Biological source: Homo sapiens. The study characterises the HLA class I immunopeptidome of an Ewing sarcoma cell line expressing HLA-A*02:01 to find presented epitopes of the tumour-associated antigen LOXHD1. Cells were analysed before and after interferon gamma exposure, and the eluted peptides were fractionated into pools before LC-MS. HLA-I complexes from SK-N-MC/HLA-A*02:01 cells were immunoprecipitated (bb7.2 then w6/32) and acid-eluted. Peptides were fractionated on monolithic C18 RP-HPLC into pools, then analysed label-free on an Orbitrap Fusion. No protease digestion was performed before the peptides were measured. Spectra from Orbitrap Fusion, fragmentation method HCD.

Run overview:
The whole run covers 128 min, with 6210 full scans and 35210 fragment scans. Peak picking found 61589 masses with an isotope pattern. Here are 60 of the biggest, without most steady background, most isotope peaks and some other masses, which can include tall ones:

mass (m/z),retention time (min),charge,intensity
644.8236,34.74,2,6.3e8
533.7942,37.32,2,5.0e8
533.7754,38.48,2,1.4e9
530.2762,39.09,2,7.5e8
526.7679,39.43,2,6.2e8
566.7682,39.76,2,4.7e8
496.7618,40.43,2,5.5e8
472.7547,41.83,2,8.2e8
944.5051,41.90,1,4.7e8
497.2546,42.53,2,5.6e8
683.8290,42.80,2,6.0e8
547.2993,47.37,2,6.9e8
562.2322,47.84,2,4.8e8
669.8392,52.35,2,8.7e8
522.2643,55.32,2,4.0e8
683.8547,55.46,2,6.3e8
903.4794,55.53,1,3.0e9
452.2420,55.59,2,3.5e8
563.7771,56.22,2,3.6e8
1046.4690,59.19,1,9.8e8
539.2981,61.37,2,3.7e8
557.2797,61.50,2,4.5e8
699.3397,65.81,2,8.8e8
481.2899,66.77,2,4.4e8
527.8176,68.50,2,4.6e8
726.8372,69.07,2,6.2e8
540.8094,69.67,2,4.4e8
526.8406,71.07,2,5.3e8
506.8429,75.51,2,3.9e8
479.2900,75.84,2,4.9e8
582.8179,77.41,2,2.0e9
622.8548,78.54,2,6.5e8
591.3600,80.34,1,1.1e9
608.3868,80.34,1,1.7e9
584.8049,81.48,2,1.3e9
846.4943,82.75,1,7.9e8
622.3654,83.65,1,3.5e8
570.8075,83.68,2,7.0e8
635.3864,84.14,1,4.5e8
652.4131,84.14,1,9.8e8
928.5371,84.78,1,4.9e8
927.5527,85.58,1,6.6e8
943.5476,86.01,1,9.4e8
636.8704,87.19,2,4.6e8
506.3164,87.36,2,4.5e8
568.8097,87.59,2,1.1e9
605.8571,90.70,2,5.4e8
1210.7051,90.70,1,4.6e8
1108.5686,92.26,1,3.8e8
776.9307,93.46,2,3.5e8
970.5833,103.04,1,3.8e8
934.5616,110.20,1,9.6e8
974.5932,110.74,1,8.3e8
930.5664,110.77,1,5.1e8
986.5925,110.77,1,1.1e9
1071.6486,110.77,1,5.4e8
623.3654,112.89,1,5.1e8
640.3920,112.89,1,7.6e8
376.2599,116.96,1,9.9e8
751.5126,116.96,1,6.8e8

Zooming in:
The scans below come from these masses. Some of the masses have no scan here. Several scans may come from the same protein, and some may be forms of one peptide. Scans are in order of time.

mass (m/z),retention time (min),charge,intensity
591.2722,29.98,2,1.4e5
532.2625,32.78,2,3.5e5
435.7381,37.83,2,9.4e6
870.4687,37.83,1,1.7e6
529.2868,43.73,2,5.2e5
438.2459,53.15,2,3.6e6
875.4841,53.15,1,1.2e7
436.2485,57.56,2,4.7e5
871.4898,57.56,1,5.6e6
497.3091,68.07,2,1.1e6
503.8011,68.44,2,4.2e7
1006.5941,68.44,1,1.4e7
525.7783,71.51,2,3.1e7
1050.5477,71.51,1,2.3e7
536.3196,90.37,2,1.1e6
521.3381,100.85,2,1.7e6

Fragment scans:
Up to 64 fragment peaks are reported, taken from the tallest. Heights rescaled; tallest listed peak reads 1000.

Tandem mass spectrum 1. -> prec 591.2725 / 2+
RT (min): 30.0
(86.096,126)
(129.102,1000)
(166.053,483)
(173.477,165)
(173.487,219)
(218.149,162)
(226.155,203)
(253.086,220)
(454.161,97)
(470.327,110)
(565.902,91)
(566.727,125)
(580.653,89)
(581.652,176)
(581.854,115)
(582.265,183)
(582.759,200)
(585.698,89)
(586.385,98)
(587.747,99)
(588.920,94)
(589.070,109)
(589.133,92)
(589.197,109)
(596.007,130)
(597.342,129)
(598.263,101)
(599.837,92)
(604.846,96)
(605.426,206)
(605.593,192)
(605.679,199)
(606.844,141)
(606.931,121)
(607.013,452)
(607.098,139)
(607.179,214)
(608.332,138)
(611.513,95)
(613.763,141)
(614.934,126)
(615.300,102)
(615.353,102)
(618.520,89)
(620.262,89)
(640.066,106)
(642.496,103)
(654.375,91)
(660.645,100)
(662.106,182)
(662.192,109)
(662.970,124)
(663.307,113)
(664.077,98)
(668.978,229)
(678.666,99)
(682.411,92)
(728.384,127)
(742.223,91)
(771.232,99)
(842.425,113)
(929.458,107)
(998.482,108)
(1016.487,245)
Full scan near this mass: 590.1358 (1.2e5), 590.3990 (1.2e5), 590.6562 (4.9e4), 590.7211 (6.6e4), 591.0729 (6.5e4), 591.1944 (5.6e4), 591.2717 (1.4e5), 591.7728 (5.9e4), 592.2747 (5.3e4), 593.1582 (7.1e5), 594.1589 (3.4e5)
Assignments: 166.05 is y1 +M[Oxidation], 253.09 is y2 +S, 454.16 is y4 +NS, 615.30 is b5, 728.38 is b6 +I, 842.43 is b7 +N, 929.46 is b8 +S, 1016.49 is b9 +S, 998.48 is b9-H2O, 582.27 is p-H2O++, 582.76 is p-NH3++, 86.10 is imm(L/I)
Hits:
1. KLEEDINSSM[Oxidation] (prob. 99%)

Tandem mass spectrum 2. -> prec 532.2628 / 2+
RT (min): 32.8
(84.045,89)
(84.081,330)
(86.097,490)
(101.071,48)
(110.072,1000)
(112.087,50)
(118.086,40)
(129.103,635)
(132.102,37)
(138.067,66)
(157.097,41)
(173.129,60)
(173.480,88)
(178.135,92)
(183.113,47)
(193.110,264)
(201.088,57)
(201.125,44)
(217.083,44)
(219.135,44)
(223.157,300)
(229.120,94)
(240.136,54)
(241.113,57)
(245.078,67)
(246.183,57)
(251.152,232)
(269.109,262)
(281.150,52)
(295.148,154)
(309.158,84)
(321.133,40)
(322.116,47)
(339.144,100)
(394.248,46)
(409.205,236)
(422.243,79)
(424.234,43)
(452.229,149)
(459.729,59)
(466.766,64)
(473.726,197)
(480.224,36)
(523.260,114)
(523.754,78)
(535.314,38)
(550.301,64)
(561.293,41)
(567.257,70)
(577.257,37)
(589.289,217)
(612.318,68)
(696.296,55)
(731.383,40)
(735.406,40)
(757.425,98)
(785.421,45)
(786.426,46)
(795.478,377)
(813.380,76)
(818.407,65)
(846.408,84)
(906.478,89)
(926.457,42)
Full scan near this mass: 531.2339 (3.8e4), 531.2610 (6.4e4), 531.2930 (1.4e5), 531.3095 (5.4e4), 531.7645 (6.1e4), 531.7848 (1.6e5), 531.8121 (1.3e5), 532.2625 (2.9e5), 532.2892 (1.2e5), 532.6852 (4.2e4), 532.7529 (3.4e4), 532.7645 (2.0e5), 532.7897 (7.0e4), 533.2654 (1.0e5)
Assignments: 118.09 is y1 +V, 813.38 is y7, 926.46 is y8 +I, 251.15 is b2 +HI, 452.23 is b4 +SN, 589.29 is b5 +H, 295.15 is b5++, 409.21 is b7++ +LD, 473.73 is b8++ +E, 229.12 is y2-H2O, 223.16 is a2, 424.23 is a4, 561.29 is a5, 523.26 is p-H2O++, 523.75 is p-NH3++, 173.13 is int(IS-CO), 183.11 is int(IS-H2O), 201.13 is int(IS), 217.08 is int(DE-CO), 245.08 is int(DE), 321.13 is int(SNH-H2O), 339.14 is int(SNH), 480.22 is int(NHLD), 84.05 is imm(E-H2O), 86.10 is imm(L/I), 110.07 is imm(H)
Hits:
1. HISNHLDEV (prob. 99%)

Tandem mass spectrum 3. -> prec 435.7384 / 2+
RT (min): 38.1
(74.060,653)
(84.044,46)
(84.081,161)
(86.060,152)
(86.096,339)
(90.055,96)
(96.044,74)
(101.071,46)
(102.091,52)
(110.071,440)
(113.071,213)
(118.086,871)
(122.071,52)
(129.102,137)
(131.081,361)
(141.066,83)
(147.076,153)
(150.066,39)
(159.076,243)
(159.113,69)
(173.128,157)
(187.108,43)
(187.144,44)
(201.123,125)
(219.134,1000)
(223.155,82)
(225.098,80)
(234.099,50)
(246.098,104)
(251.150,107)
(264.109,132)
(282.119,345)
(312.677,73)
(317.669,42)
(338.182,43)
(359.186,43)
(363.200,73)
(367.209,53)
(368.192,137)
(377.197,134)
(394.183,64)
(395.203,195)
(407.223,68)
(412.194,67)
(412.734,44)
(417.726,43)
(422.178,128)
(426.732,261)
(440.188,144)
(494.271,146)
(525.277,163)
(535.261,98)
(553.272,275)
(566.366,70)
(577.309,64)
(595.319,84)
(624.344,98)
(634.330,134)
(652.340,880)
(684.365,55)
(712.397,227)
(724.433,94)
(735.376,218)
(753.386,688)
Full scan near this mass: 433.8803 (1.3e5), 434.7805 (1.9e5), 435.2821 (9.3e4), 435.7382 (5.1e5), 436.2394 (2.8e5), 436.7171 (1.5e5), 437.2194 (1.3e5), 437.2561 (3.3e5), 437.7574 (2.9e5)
Assignments: 118.09 is y1 +V, 219.13 is y2 +T, 712.40 is y7, 407.22 is y8++ +T, 159.08 is b2 +GT, 440.19 is b5 +GSH, 553.27 is b6 +L, 652.34 is b7 +V, 753.39 is b8 +T, 377.20 is b8++, 201.12 is y2-H2O, 141.07 is b2-H2O, 422.18 is b5-H2O, 535.26 is b6-H2O, 634.33 is b7-H2O, 317.67 is b7-H2O++, 735.38 is b8-H2O, 368.19 is b8-H2O++, 131.08 is a2, 412.19 is a5, 525.28 is a6, 624.34 is a7, 426.73 is p-H2O++, 223.16 is int(HL-CO), 225.10 is int(SH), 251.15 is int(HL), 264.11 is int(GSH-H2O), 282.12 is int(GSH), 338.18 is int(SHL), 395.20 is int(GSHL), 74.06 is imm(T), 86.10 is imm(L/I), 110.07 is imm(H)
Hits:
1. GTGSHLVTV (prob. 99%)

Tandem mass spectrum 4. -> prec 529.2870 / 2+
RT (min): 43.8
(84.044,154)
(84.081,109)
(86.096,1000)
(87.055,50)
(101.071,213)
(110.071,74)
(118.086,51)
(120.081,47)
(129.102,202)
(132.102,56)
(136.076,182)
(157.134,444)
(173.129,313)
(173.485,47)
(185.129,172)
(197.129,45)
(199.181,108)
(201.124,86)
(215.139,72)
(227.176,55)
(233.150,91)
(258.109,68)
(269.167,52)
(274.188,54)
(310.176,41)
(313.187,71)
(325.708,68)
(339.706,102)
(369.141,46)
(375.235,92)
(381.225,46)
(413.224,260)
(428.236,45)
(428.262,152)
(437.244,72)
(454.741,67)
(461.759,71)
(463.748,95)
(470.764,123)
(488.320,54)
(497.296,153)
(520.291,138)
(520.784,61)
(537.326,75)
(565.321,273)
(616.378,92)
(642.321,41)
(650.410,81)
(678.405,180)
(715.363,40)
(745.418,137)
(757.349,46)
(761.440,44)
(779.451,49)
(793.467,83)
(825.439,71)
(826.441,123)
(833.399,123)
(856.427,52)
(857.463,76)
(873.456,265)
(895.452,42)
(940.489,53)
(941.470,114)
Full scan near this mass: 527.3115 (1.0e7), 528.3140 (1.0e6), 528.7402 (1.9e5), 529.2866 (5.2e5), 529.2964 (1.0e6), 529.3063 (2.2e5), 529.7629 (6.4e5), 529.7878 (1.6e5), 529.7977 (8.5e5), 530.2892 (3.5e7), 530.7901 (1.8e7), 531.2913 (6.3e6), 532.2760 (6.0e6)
Assignments: 118.09 is y1 +V, 185.13 is b2 +AL, 313.19 is b3 +Q, 826.44 is b7, 940.49 is b8 +N, 157.13 is a2, 84.04 is imm(E-H2O), 86.10 is imm(L/I), 87.06 is imm(N), 101.07 is imm(Q)
Hits:
1. ALQERLDNV (prob. 98%)

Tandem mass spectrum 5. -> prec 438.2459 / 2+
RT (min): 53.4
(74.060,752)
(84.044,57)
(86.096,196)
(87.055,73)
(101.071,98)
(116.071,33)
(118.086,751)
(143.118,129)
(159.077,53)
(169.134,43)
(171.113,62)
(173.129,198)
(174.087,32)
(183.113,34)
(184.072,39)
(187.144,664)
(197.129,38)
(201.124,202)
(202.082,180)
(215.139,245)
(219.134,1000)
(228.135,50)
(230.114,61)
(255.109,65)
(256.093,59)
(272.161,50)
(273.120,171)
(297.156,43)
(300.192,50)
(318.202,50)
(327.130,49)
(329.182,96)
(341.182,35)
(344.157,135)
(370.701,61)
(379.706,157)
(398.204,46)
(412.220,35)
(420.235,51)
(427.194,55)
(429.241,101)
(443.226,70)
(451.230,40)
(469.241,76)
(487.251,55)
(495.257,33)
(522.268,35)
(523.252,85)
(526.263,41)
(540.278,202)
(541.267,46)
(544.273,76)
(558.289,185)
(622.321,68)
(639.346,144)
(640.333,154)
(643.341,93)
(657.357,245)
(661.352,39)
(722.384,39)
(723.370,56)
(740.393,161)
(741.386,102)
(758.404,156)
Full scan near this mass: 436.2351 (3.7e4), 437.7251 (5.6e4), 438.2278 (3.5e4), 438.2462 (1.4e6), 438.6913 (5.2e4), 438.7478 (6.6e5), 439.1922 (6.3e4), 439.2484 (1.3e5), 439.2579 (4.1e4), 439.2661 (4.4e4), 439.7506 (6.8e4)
Assignments: 118.09 is y1 +V, 219.13 is y2 +T, 318.20 is y3 +V, 661.35 is y7, 215.14 is b2 +TL, 329.18 is b3 +N, 487.25 is b5 +SA, 558.29 is b6 +A, 657.36 is b7 +V, 758.40 is b8 +T, 201.12 is y2-H2O, 300.19 is y3-H2O, 643.34 is y7-H2O, 197.13 is b2-H2O, 398.20 is b4-H2O, 469.24 is b5-H2O, 540.28 is b6-H2O, 541.27 is b6-NH3, 639.35 is b7-H2O, 640.33 is b7-NH3, 740.39 is b8-H2O, 74.06 is a1, 187.14 is a2, 429.24 is p-H2O++, 143.12 is int(AV-CO), 159.08 is int(SA), 171.11 is int(AV), 174.09 is int(NS-CO), 184.07 is int(NS-H2O), 202.08 is int(NS), 228.14 is int(LN), 230.11 is int(SAA), 255.11 is int(NSA-H2O), 272.16 is int(AVT), 273.12 is int(NSA), 344.16 is int(NSAA), 86.10 is imm(L/I), 87.06 is imm(N)
Hits:
1. TLNSAAVTV (prob. 99%)

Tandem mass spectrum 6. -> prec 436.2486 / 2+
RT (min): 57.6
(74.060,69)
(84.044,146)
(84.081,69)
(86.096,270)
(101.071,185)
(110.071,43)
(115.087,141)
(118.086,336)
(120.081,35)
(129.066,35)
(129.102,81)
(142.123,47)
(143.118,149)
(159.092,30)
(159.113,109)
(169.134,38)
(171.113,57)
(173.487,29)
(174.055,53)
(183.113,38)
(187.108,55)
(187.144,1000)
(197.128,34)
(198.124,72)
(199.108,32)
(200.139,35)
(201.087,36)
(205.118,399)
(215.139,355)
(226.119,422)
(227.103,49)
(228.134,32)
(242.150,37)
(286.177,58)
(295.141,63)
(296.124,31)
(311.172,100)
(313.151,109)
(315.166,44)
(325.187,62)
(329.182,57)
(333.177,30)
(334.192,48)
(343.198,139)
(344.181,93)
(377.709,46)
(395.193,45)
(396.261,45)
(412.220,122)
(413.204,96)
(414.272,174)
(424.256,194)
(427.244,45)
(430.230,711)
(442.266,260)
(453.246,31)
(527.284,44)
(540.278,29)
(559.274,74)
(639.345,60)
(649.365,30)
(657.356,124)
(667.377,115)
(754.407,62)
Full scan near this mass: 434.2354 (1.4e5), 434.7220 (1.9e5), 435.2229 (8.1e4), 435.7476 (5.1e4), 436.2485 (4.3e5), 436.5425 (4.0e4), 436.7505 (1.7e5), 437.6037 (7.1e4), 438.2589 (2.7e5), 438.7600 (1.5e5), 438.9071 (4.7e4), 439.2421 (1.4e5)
Assignments: 118.09 is y1 +V, 205.12 is y2 +S, 333.18 is y3 +Q, 430.23 is y4 +P, 657.36 is y7 +AGV, 215.14 is b2 +TI, 286.18 is b3 +A, 343.20 is b4 +G, 442.27 is b5 +V, 667.38 is b7 +PQ, 754.41 is b8 +S, 187.11 is y2-H2O, 315.17 is y3-H2O, 412.22 is y4-H2O, 413.20 is y4-NH3, 639.35 is y7-H2O, 197.13 is b2-H2O, 325.19 is b4-H2O, 424.26 is b5-H2O, 649.37 is b7-H2O, 74.06 is a1, 187.14 is a2, 414.27 is a5, 427.24 is p-H2O++, 129.07 is int(AG), 198.12 is int(PQ-CO), 226.12 is int(PQ), 228.13 is int(AGV), 242.15 is int(IAG), 295.14 is int(PQS-H2O), 313.15 is int(PQS), 84.04 is imm(Q-NH3), 86.10 is imm(L/I), 101.07 is imm(Q)
Hits:
1. TIAGVPQSV (prob. 99%)

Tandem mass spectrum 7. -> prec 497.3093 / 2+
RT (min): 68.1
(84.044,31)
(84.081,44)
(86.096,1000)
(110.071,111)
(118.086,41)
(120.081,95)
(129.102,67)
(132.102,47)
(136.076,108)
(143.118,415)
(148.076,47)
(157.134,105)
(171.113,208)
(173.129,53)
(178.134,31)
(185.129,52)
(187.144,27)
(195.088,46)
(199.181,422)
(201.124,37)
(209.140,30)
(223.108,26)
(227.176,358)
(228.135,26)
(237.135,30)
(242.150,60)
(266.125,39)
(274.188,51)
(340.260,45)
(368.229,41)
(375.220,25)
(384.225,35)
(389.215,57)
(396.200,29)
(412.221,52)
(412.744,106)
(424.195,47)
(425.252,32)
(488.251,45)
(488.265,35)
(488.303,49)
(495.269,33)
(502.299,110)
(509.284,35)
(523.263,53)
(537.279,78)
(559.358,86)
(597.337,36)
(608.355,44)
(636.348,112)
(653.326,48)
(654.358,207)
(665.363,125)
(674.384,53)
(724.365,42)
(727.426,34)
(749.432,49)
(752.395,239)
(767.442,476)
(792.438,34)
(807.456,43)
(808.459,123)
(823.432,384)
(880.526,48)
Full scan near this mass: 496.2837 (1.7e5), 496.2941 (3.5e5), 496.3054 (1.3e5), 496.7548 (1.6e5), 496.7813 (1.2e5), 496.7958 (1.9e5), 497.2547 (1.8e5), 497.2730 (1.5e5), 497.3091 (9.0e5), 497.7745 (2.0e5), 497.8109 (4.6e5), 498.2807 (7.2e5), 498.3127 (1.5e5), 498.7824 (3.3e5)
Assignments: 132.10 is y1 +L, 368.23 is y3 +HV, 425.25 is y4 +G, 597.34 is y6 +TA, 654.36 is y7 +G, 767.44 is y8 +L, 384.23 is y8++, 880.53 is y9 +L, 227.18 is b2 +IL, 340.26 is b3 +L, 636.35 is y7-H2O, 749.43 is y8-H2O, 375.22 is y8-H2O++, 199.18 is a2, 488.30 is p-H2O++, 143.12 is int(LG-CO), 171.11 is int(LG), 195.09 is int(GH), 209.14 is int(HV-CO), 237.14 is int(HV), 266.13 is int(AGH), 86.10 is imm(L/I), 110.07 is imm(H)
Hits:
1. ILLGTAGHVL (prob. 98%)

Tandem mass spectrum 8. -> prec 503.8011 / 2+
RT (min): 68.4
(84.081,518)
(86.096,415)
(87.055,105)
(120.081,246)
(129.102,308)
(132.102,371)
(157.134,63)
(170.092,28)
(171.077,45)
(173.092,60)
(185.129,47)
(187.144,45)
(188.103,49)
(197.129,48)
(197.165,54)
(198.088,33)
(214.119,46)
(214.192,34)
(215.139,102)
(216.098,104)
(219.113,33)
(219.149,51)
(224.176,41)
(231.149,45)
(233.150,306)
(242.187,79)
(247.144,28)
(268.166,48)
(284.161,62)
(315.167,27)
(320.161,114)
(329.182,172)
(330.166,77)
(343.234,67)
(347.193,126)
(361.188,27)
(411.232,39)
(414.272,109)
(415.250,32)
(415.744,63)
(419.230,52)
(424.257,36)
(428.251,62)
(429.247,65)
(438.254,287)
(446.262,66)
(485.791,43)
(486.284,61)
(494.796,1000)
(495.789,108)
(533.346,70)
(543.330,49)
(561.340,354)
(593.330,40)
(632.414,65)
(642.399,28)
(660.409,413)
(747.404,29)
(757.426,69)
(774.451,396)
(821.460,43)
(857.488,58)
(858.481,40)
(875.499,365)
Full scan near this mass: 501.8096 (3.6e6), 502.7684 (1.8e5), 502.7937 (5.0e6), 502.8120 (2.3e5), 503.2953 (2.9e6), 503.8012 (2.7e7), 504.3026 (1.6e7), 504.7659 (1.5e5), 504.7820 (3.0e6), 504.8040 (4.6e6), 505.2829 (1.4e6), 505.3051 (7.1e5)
Assignments: 132.10 is y1 +L, 233.15 is y2 +T, 347.19 is y3 +N, 446.26 is y4 +V, 593.33 is y5 +F, 242.19 is b2 +KL, 343.23 is b3 +T, 414.27 is b4 +A, 561.34 is b5 +F, 660.41 is b6 +V, 774.45 is b7 +N, 875.50 is b8 +T, 438.25 is b8++, 215.14 is y2-H2O, 329.18 is y3-H2O, 330.17 is y3-NH3, 428.25 is y4-H2O, 747.40 is y7-H2O, 224.18 is b2-H2O, 543.33 is b5-H2O, 642.40 is b6-H2O, 757.43 is b7-NH3, 857.49 is b8-H2O, 858.48 is b8-NH3, 429.25 is b8-H2O++, 214.19 is a2, 533.35 is a5, 632.41 is a6, 494.80 is p-H2O++, 173.09 is int(TA), 188.10 is int(NT-CO), 198.09 is int(NT-H2O), 214.12 is int(VN), 216.10 is int(NT), 219.11 is int(AF), 219.15 is int(FV-CO), 247.14 is int(FV), 315.17 is int(VNT), 320.16 is int(TAF), 361.19 is int(FVN), 419.23 is int(TAFV), 84.08 is imm(K-NH3), 86.10 is imm(L/I), 87.06 is imm(N), 120.08 is imm(F)
Hits:
1. KLTAFVNTL (prob. 99%)

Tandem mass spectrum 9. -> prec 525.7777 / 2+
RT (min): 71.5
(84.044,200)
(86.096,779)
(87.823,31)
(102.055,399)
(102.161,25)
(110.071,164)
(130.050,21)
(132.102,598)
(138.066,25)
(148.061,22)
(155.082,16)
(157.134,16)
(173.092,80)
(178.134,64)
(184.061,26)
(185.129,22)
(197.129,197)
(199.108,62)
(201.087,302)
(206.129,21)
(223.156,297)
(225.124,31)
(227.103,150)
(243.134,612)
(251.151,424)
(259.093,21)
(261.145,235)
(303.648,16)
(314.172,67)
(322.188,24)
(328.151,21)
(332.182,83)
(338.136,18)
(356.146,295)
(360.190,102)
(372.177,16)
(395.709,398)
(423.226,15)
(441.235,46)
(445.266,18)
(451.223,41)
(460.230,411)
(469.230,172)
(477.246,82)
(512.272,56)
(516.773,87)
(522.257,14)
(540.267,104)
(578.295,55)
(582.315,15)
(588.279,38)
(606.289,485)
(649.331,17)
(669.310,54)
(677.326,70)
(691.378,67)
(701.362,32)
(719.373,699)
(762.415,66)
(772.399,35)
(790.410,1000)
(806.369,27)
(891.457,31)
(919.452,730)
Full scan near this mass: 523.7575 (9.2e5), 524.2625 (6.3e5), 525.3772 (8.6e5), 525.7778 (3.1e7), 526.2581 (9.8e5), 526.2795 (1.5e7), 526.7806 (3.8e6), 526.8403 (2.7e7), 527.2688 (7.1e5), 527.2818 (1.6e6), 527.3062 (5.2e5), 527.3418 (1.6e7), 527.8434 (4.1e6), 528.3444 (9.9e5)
Assignments: 132.10 is y1 +L, 261.15 is y2 +E, 332.18 is y3 +A, 445.27 is y4 +L, 251.15 is b2 +HL, 477.25 is b4 +PE, 606.29 is b5 +E, 303.65 is b5++, 719.37 is b6 +L, 360.19 is b6++, 790.41 is b7 +A, 395.71 is b7++, 919.45 is b8 +E, 460.23 is b8++, 243.13 is y2-H2O, 314.17 is y3-H2O, 588.28 is b5-H2O, 701.36 is b6-H2O, 772.40 is b7-H2O, 451.22 is b8-H2O++, 223.16 is a2, 578.30 is a5, 691.38 is a6, 762.42 is a7, 891.46 is a8, 516.77 is p-H2O++, 157.13 is int(LA-CO), 173.09 is int(AE-CO), 185.13 is int(LA), 199.11 is int(PE-CO), 201.09 is int(AE), 227.10 is int(PE), 259.09 is int(EE), 338.14 is int(PEE-H2O), 356.15 is int(PEE), 372.18 is int(EEL), 469.23 is int(LPEE), 540.27 is int(PEELA), 669.31 is int(PEELAE), 84.04 is imm(E-H2O), 86.10 is imm(L/I), 102.06 is imm(E), 110.07 is imm(H)
Hits:
1. HLPEELAEL (prob. 99%)

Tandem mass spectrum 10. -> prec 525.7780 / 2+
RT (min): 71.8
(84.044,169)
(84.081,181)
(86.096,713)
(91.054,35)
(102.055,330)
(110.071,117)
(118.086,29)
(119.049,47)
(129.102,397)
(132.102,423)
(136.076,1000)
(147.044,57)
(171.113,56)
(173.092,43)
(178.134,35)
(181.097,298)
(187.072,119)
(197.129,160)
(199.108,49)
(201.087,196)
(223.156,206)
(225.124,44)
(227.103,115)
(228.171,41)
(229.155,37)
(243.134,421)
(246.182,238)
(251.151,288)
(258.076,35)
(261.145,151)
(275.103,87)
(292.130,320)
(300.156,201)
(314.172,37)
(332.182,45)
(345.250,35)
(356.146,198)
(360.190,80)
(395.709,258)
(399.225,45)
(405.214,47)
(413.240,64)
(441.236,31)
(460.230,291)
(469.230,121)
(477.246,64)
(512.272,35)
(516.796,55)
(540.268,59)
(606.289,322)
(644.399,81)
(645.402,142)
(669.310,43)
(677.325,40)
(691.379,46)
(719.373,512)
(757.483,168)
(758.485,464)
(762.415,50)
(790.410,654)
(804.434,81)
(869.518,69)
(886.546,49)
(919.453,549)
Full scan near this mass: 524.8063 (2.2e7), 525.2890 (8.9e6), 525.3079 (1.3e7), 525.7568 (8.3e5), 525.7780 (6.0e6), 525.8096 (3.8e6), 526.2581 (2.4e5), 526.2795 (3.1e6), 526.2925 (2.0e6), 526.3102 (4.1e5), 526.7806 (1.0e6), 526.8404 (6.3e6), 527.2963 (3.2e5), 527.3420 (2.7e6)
Same precursor as scan 9 and at about the same time. Recurring here: that scan's b6++, b7, b7++, b8, b8++, y1, y2 and y3.
Assignments: 132.10 is y1 +L, 261.15 is y2 +E, 332.18 is y3 +A, 251.15 is b2 +HL, 477.25 is b4 +PE, 606.29 is b5 +E, 719.37 is b6 +L, 360.19 is b6++, 790.41 is b7 +A, 395.71 is b7++, 919.45 is b8 +E, 460.23 is b8++, 243.13 is y2-H2O, 314.17 is y3-H2O, 223.16 is a2, 691.38 is a6, 762.42 is a7, 173.09 is int(AE-CO), 199.11 is int(PE-CO), 201.09 is int(AE), 227.10 is int(PE), 356.15 is int(PEE), 469.23 is int(LPEE), 540.27 is int(PEELA), 669.31 is int(PEELAE), 84.04 is imm(E-H2O), 86.10 is imm(L/I), 102.06 is imm(E), 110.07 is imm(H)
Hits:
1. HLPEELAEL (prob. 99%)
Further peaks fit a co-eluting peptide: YQLGELVKV/2 at m/z 524.81, with 118.09 is y1, 246.18 is y2, 292.13 is b2, 345.25 is y3, 405.21 is b3, 644.40 is y6, 757.48 is y7

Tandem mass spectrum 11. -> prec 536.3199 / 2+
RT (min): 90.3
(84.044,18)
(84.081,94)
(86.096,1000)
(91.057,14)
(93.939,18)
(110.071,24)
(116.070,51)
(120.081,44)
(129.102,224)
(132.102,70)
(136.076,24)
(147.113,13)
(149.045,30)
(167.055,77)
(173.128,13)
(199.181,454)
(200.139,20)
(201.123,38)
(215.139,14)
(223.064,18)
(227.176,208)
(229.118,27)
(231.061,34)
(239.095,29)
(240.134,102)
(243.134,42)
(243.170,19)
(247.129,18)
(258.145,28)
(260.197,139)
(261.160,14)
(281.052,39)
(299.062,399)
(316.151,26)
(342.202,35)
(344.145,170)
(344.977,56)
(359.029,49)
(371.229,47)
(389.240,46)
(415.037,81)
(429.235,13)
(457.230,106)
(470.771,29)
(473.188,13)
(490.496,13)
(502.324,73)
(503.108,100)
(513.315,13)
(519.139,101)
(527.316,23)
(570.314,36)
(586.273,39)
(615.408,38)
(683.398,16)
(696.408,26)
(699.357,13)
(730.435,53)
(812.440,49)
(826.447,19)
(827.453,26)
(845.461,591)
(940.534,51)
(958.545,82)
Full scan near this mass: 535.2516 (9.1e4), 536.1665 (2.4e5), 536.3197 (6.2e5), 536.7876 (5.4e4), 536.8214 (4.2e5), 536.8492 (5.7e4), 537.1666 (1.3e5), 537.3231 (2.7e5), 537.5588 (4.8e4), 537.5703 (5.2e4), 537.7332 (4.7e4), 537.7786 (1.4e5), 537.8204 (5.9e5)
Assignments: 132.10 is y1 +I, 260.20 is y2 +K, 389.24 is y3 +E, 502.32 is y4 +L, 615.41 is y5 +I, 730.44 is y6 +D, 845.46 is y7 +D, 958.55 is y8 +I, 227.18 is b2 +LI, 342.20 is b3 +D, 457.23 is b4 +D, 570.31 is b5 +I, 683.40 is b6 +L, 812.44 is b7 +E, 940.53 is b8 +K, 470.77 is b8++, 243.17 is y2-NH3, 371.23 is y3-H2O, 827.45 is y7-H2O, 199.18 is a2, 429.24 is a4, 527.32 is p-H2O++, 201.12 is int(ID-CO), 215.14 is int(LE-CO), 229.12 is int(ID), 231.06 is int(DD), 240.13 is int(EK-H2O), 243.13 is int(LE), 258.15 is int(EK), 344.15 is int(IDD), 84.04 is imm(E-H2O), 84.08 is imm(K-NH3), 86.10 is imm(L/I)
Hits:
1. LIDDILEKI (prob. 99%)

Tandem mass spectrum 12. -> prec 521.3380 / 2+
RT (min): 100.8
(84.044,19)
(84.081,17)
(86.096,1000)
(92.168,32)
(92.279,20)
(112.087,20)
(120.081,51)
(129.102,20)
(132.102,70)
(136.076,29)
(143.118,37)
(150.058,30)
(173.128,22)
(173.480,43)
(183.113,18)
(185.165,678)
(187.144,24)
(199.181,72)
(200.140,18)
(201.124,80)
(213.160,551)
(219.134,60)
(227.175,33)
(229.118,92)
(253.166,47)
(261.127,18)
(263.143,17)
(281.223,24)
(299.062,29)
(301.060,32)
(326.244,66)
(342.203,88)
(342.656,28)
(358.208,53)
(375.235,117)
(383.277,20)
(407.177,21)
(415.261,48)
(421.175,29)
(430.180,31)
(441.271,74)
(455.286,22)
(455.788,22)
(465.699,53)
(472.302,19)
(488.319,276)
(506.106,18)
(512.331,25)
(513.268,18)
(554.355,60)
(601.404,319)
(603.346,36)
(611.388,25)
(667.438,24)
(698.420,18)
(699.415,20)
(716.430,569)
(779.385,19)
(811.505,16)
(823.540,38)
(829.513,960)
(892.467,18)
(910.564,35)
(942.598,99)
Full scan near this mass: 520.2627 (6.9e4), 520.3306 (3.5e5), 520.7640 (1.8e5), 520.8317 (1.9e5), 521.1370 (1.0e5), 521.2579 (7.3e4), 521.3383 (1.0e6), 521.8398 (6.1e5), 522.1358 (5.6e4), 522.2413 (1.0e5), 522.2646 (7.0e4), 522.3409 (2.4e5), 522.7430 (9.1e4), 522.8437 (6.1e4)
Assignments: 132.10 is y1 +L, 219.13 is y2 +S, 375.24 is y3 +R, 488.32 is y4 +L, 716.43 is y6 +EV, 227.18 is b2 +LI, 326.24 is b3 +V, 455.29 is b4 +E, 554.36 is b5 +V, 667.44 is b6 +L, 823.54 is b7 +R, 910.56 is b8 +S, 455.79 is b8++, 201.12 is y2-H2O, 358.21 is y3-NH3, 698.42 is y6-H2O, 199.18 is a2, 512.33 is p-H2O++, 185.17 is int(IV-CO), 213.16 is int(IV), 229.12 is int(VE), 342.20 is int(IVE), 441.27 is int(IVEV), 84.04 is imm(E-H2O), 86.10 is imm(L/I), 112.09 is imm(R-NH3)
Hits:
1. LIVEVLRSL (prob. 98%)

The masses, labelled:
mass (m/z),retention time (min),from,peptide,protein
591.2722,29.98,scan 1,KLEEDINSSM[Oxidation],PCBP1
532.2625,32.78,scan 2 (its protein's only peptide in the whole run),HISNHLDEV,TTC23 (rests on one peptide)
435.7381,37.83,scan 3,GTGSHLVTV,PIPSL (or a close relative)
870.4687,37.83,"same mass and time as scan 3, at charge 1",GTGSHLVTV,PIPSL (or a close relative)
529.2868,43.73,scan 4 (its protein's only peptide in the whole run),ALQERLDNV,NAP1L4 (rests on one peptide)
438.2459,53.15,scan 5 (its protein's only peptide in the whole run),TLNSAAVTV,NRBP1 (rests on one peptide)
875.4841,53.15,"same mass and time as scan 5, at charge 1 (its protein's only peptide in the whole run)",TLNSAAVTV,NRBP1 (rests on one peptide)
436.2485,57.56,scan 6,TIAGVPQSV,PCBP1
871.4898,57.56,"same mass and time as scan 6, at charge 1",TIAGVPQSV,PCBP1
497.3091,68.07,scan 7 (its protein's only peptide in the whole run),ILLGTAGHVL,PIGG (rests on one peptide)
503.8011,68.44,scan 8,KLTAFVNTL,PIPSL (or a close relative)
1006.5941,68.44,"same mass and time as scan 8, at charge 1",KLTAFVNTL,PIPSL (or a close relative)
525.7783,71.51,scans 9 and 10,HLPEELAEL,LRCH3
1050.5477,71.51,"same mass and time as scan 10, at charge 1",HLPEELAEL,LRCH3
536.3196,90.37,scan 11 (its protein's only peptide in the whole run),LIDDILEKI,PUS1 (rests on one peptide)
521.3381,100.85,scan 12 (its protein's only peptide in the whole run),LIVEVLRSL,LARP4B (rests on one peptide)

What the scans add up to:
- Scans 1 and 6: 2 peptides of Poly(rC)-binding protein 1 (PCBP1, Q15365). These scans cover residues 78-87 and 147-155 of its 356 residues.
- Scans 3 and 8: 2 peptides of Putative PIP5K1A and PSMD4-like protein (PIPSL, A2A3N6). These scans cover residues 637-645 and 650-658 of its 862 residues. Each could also come from a close relative.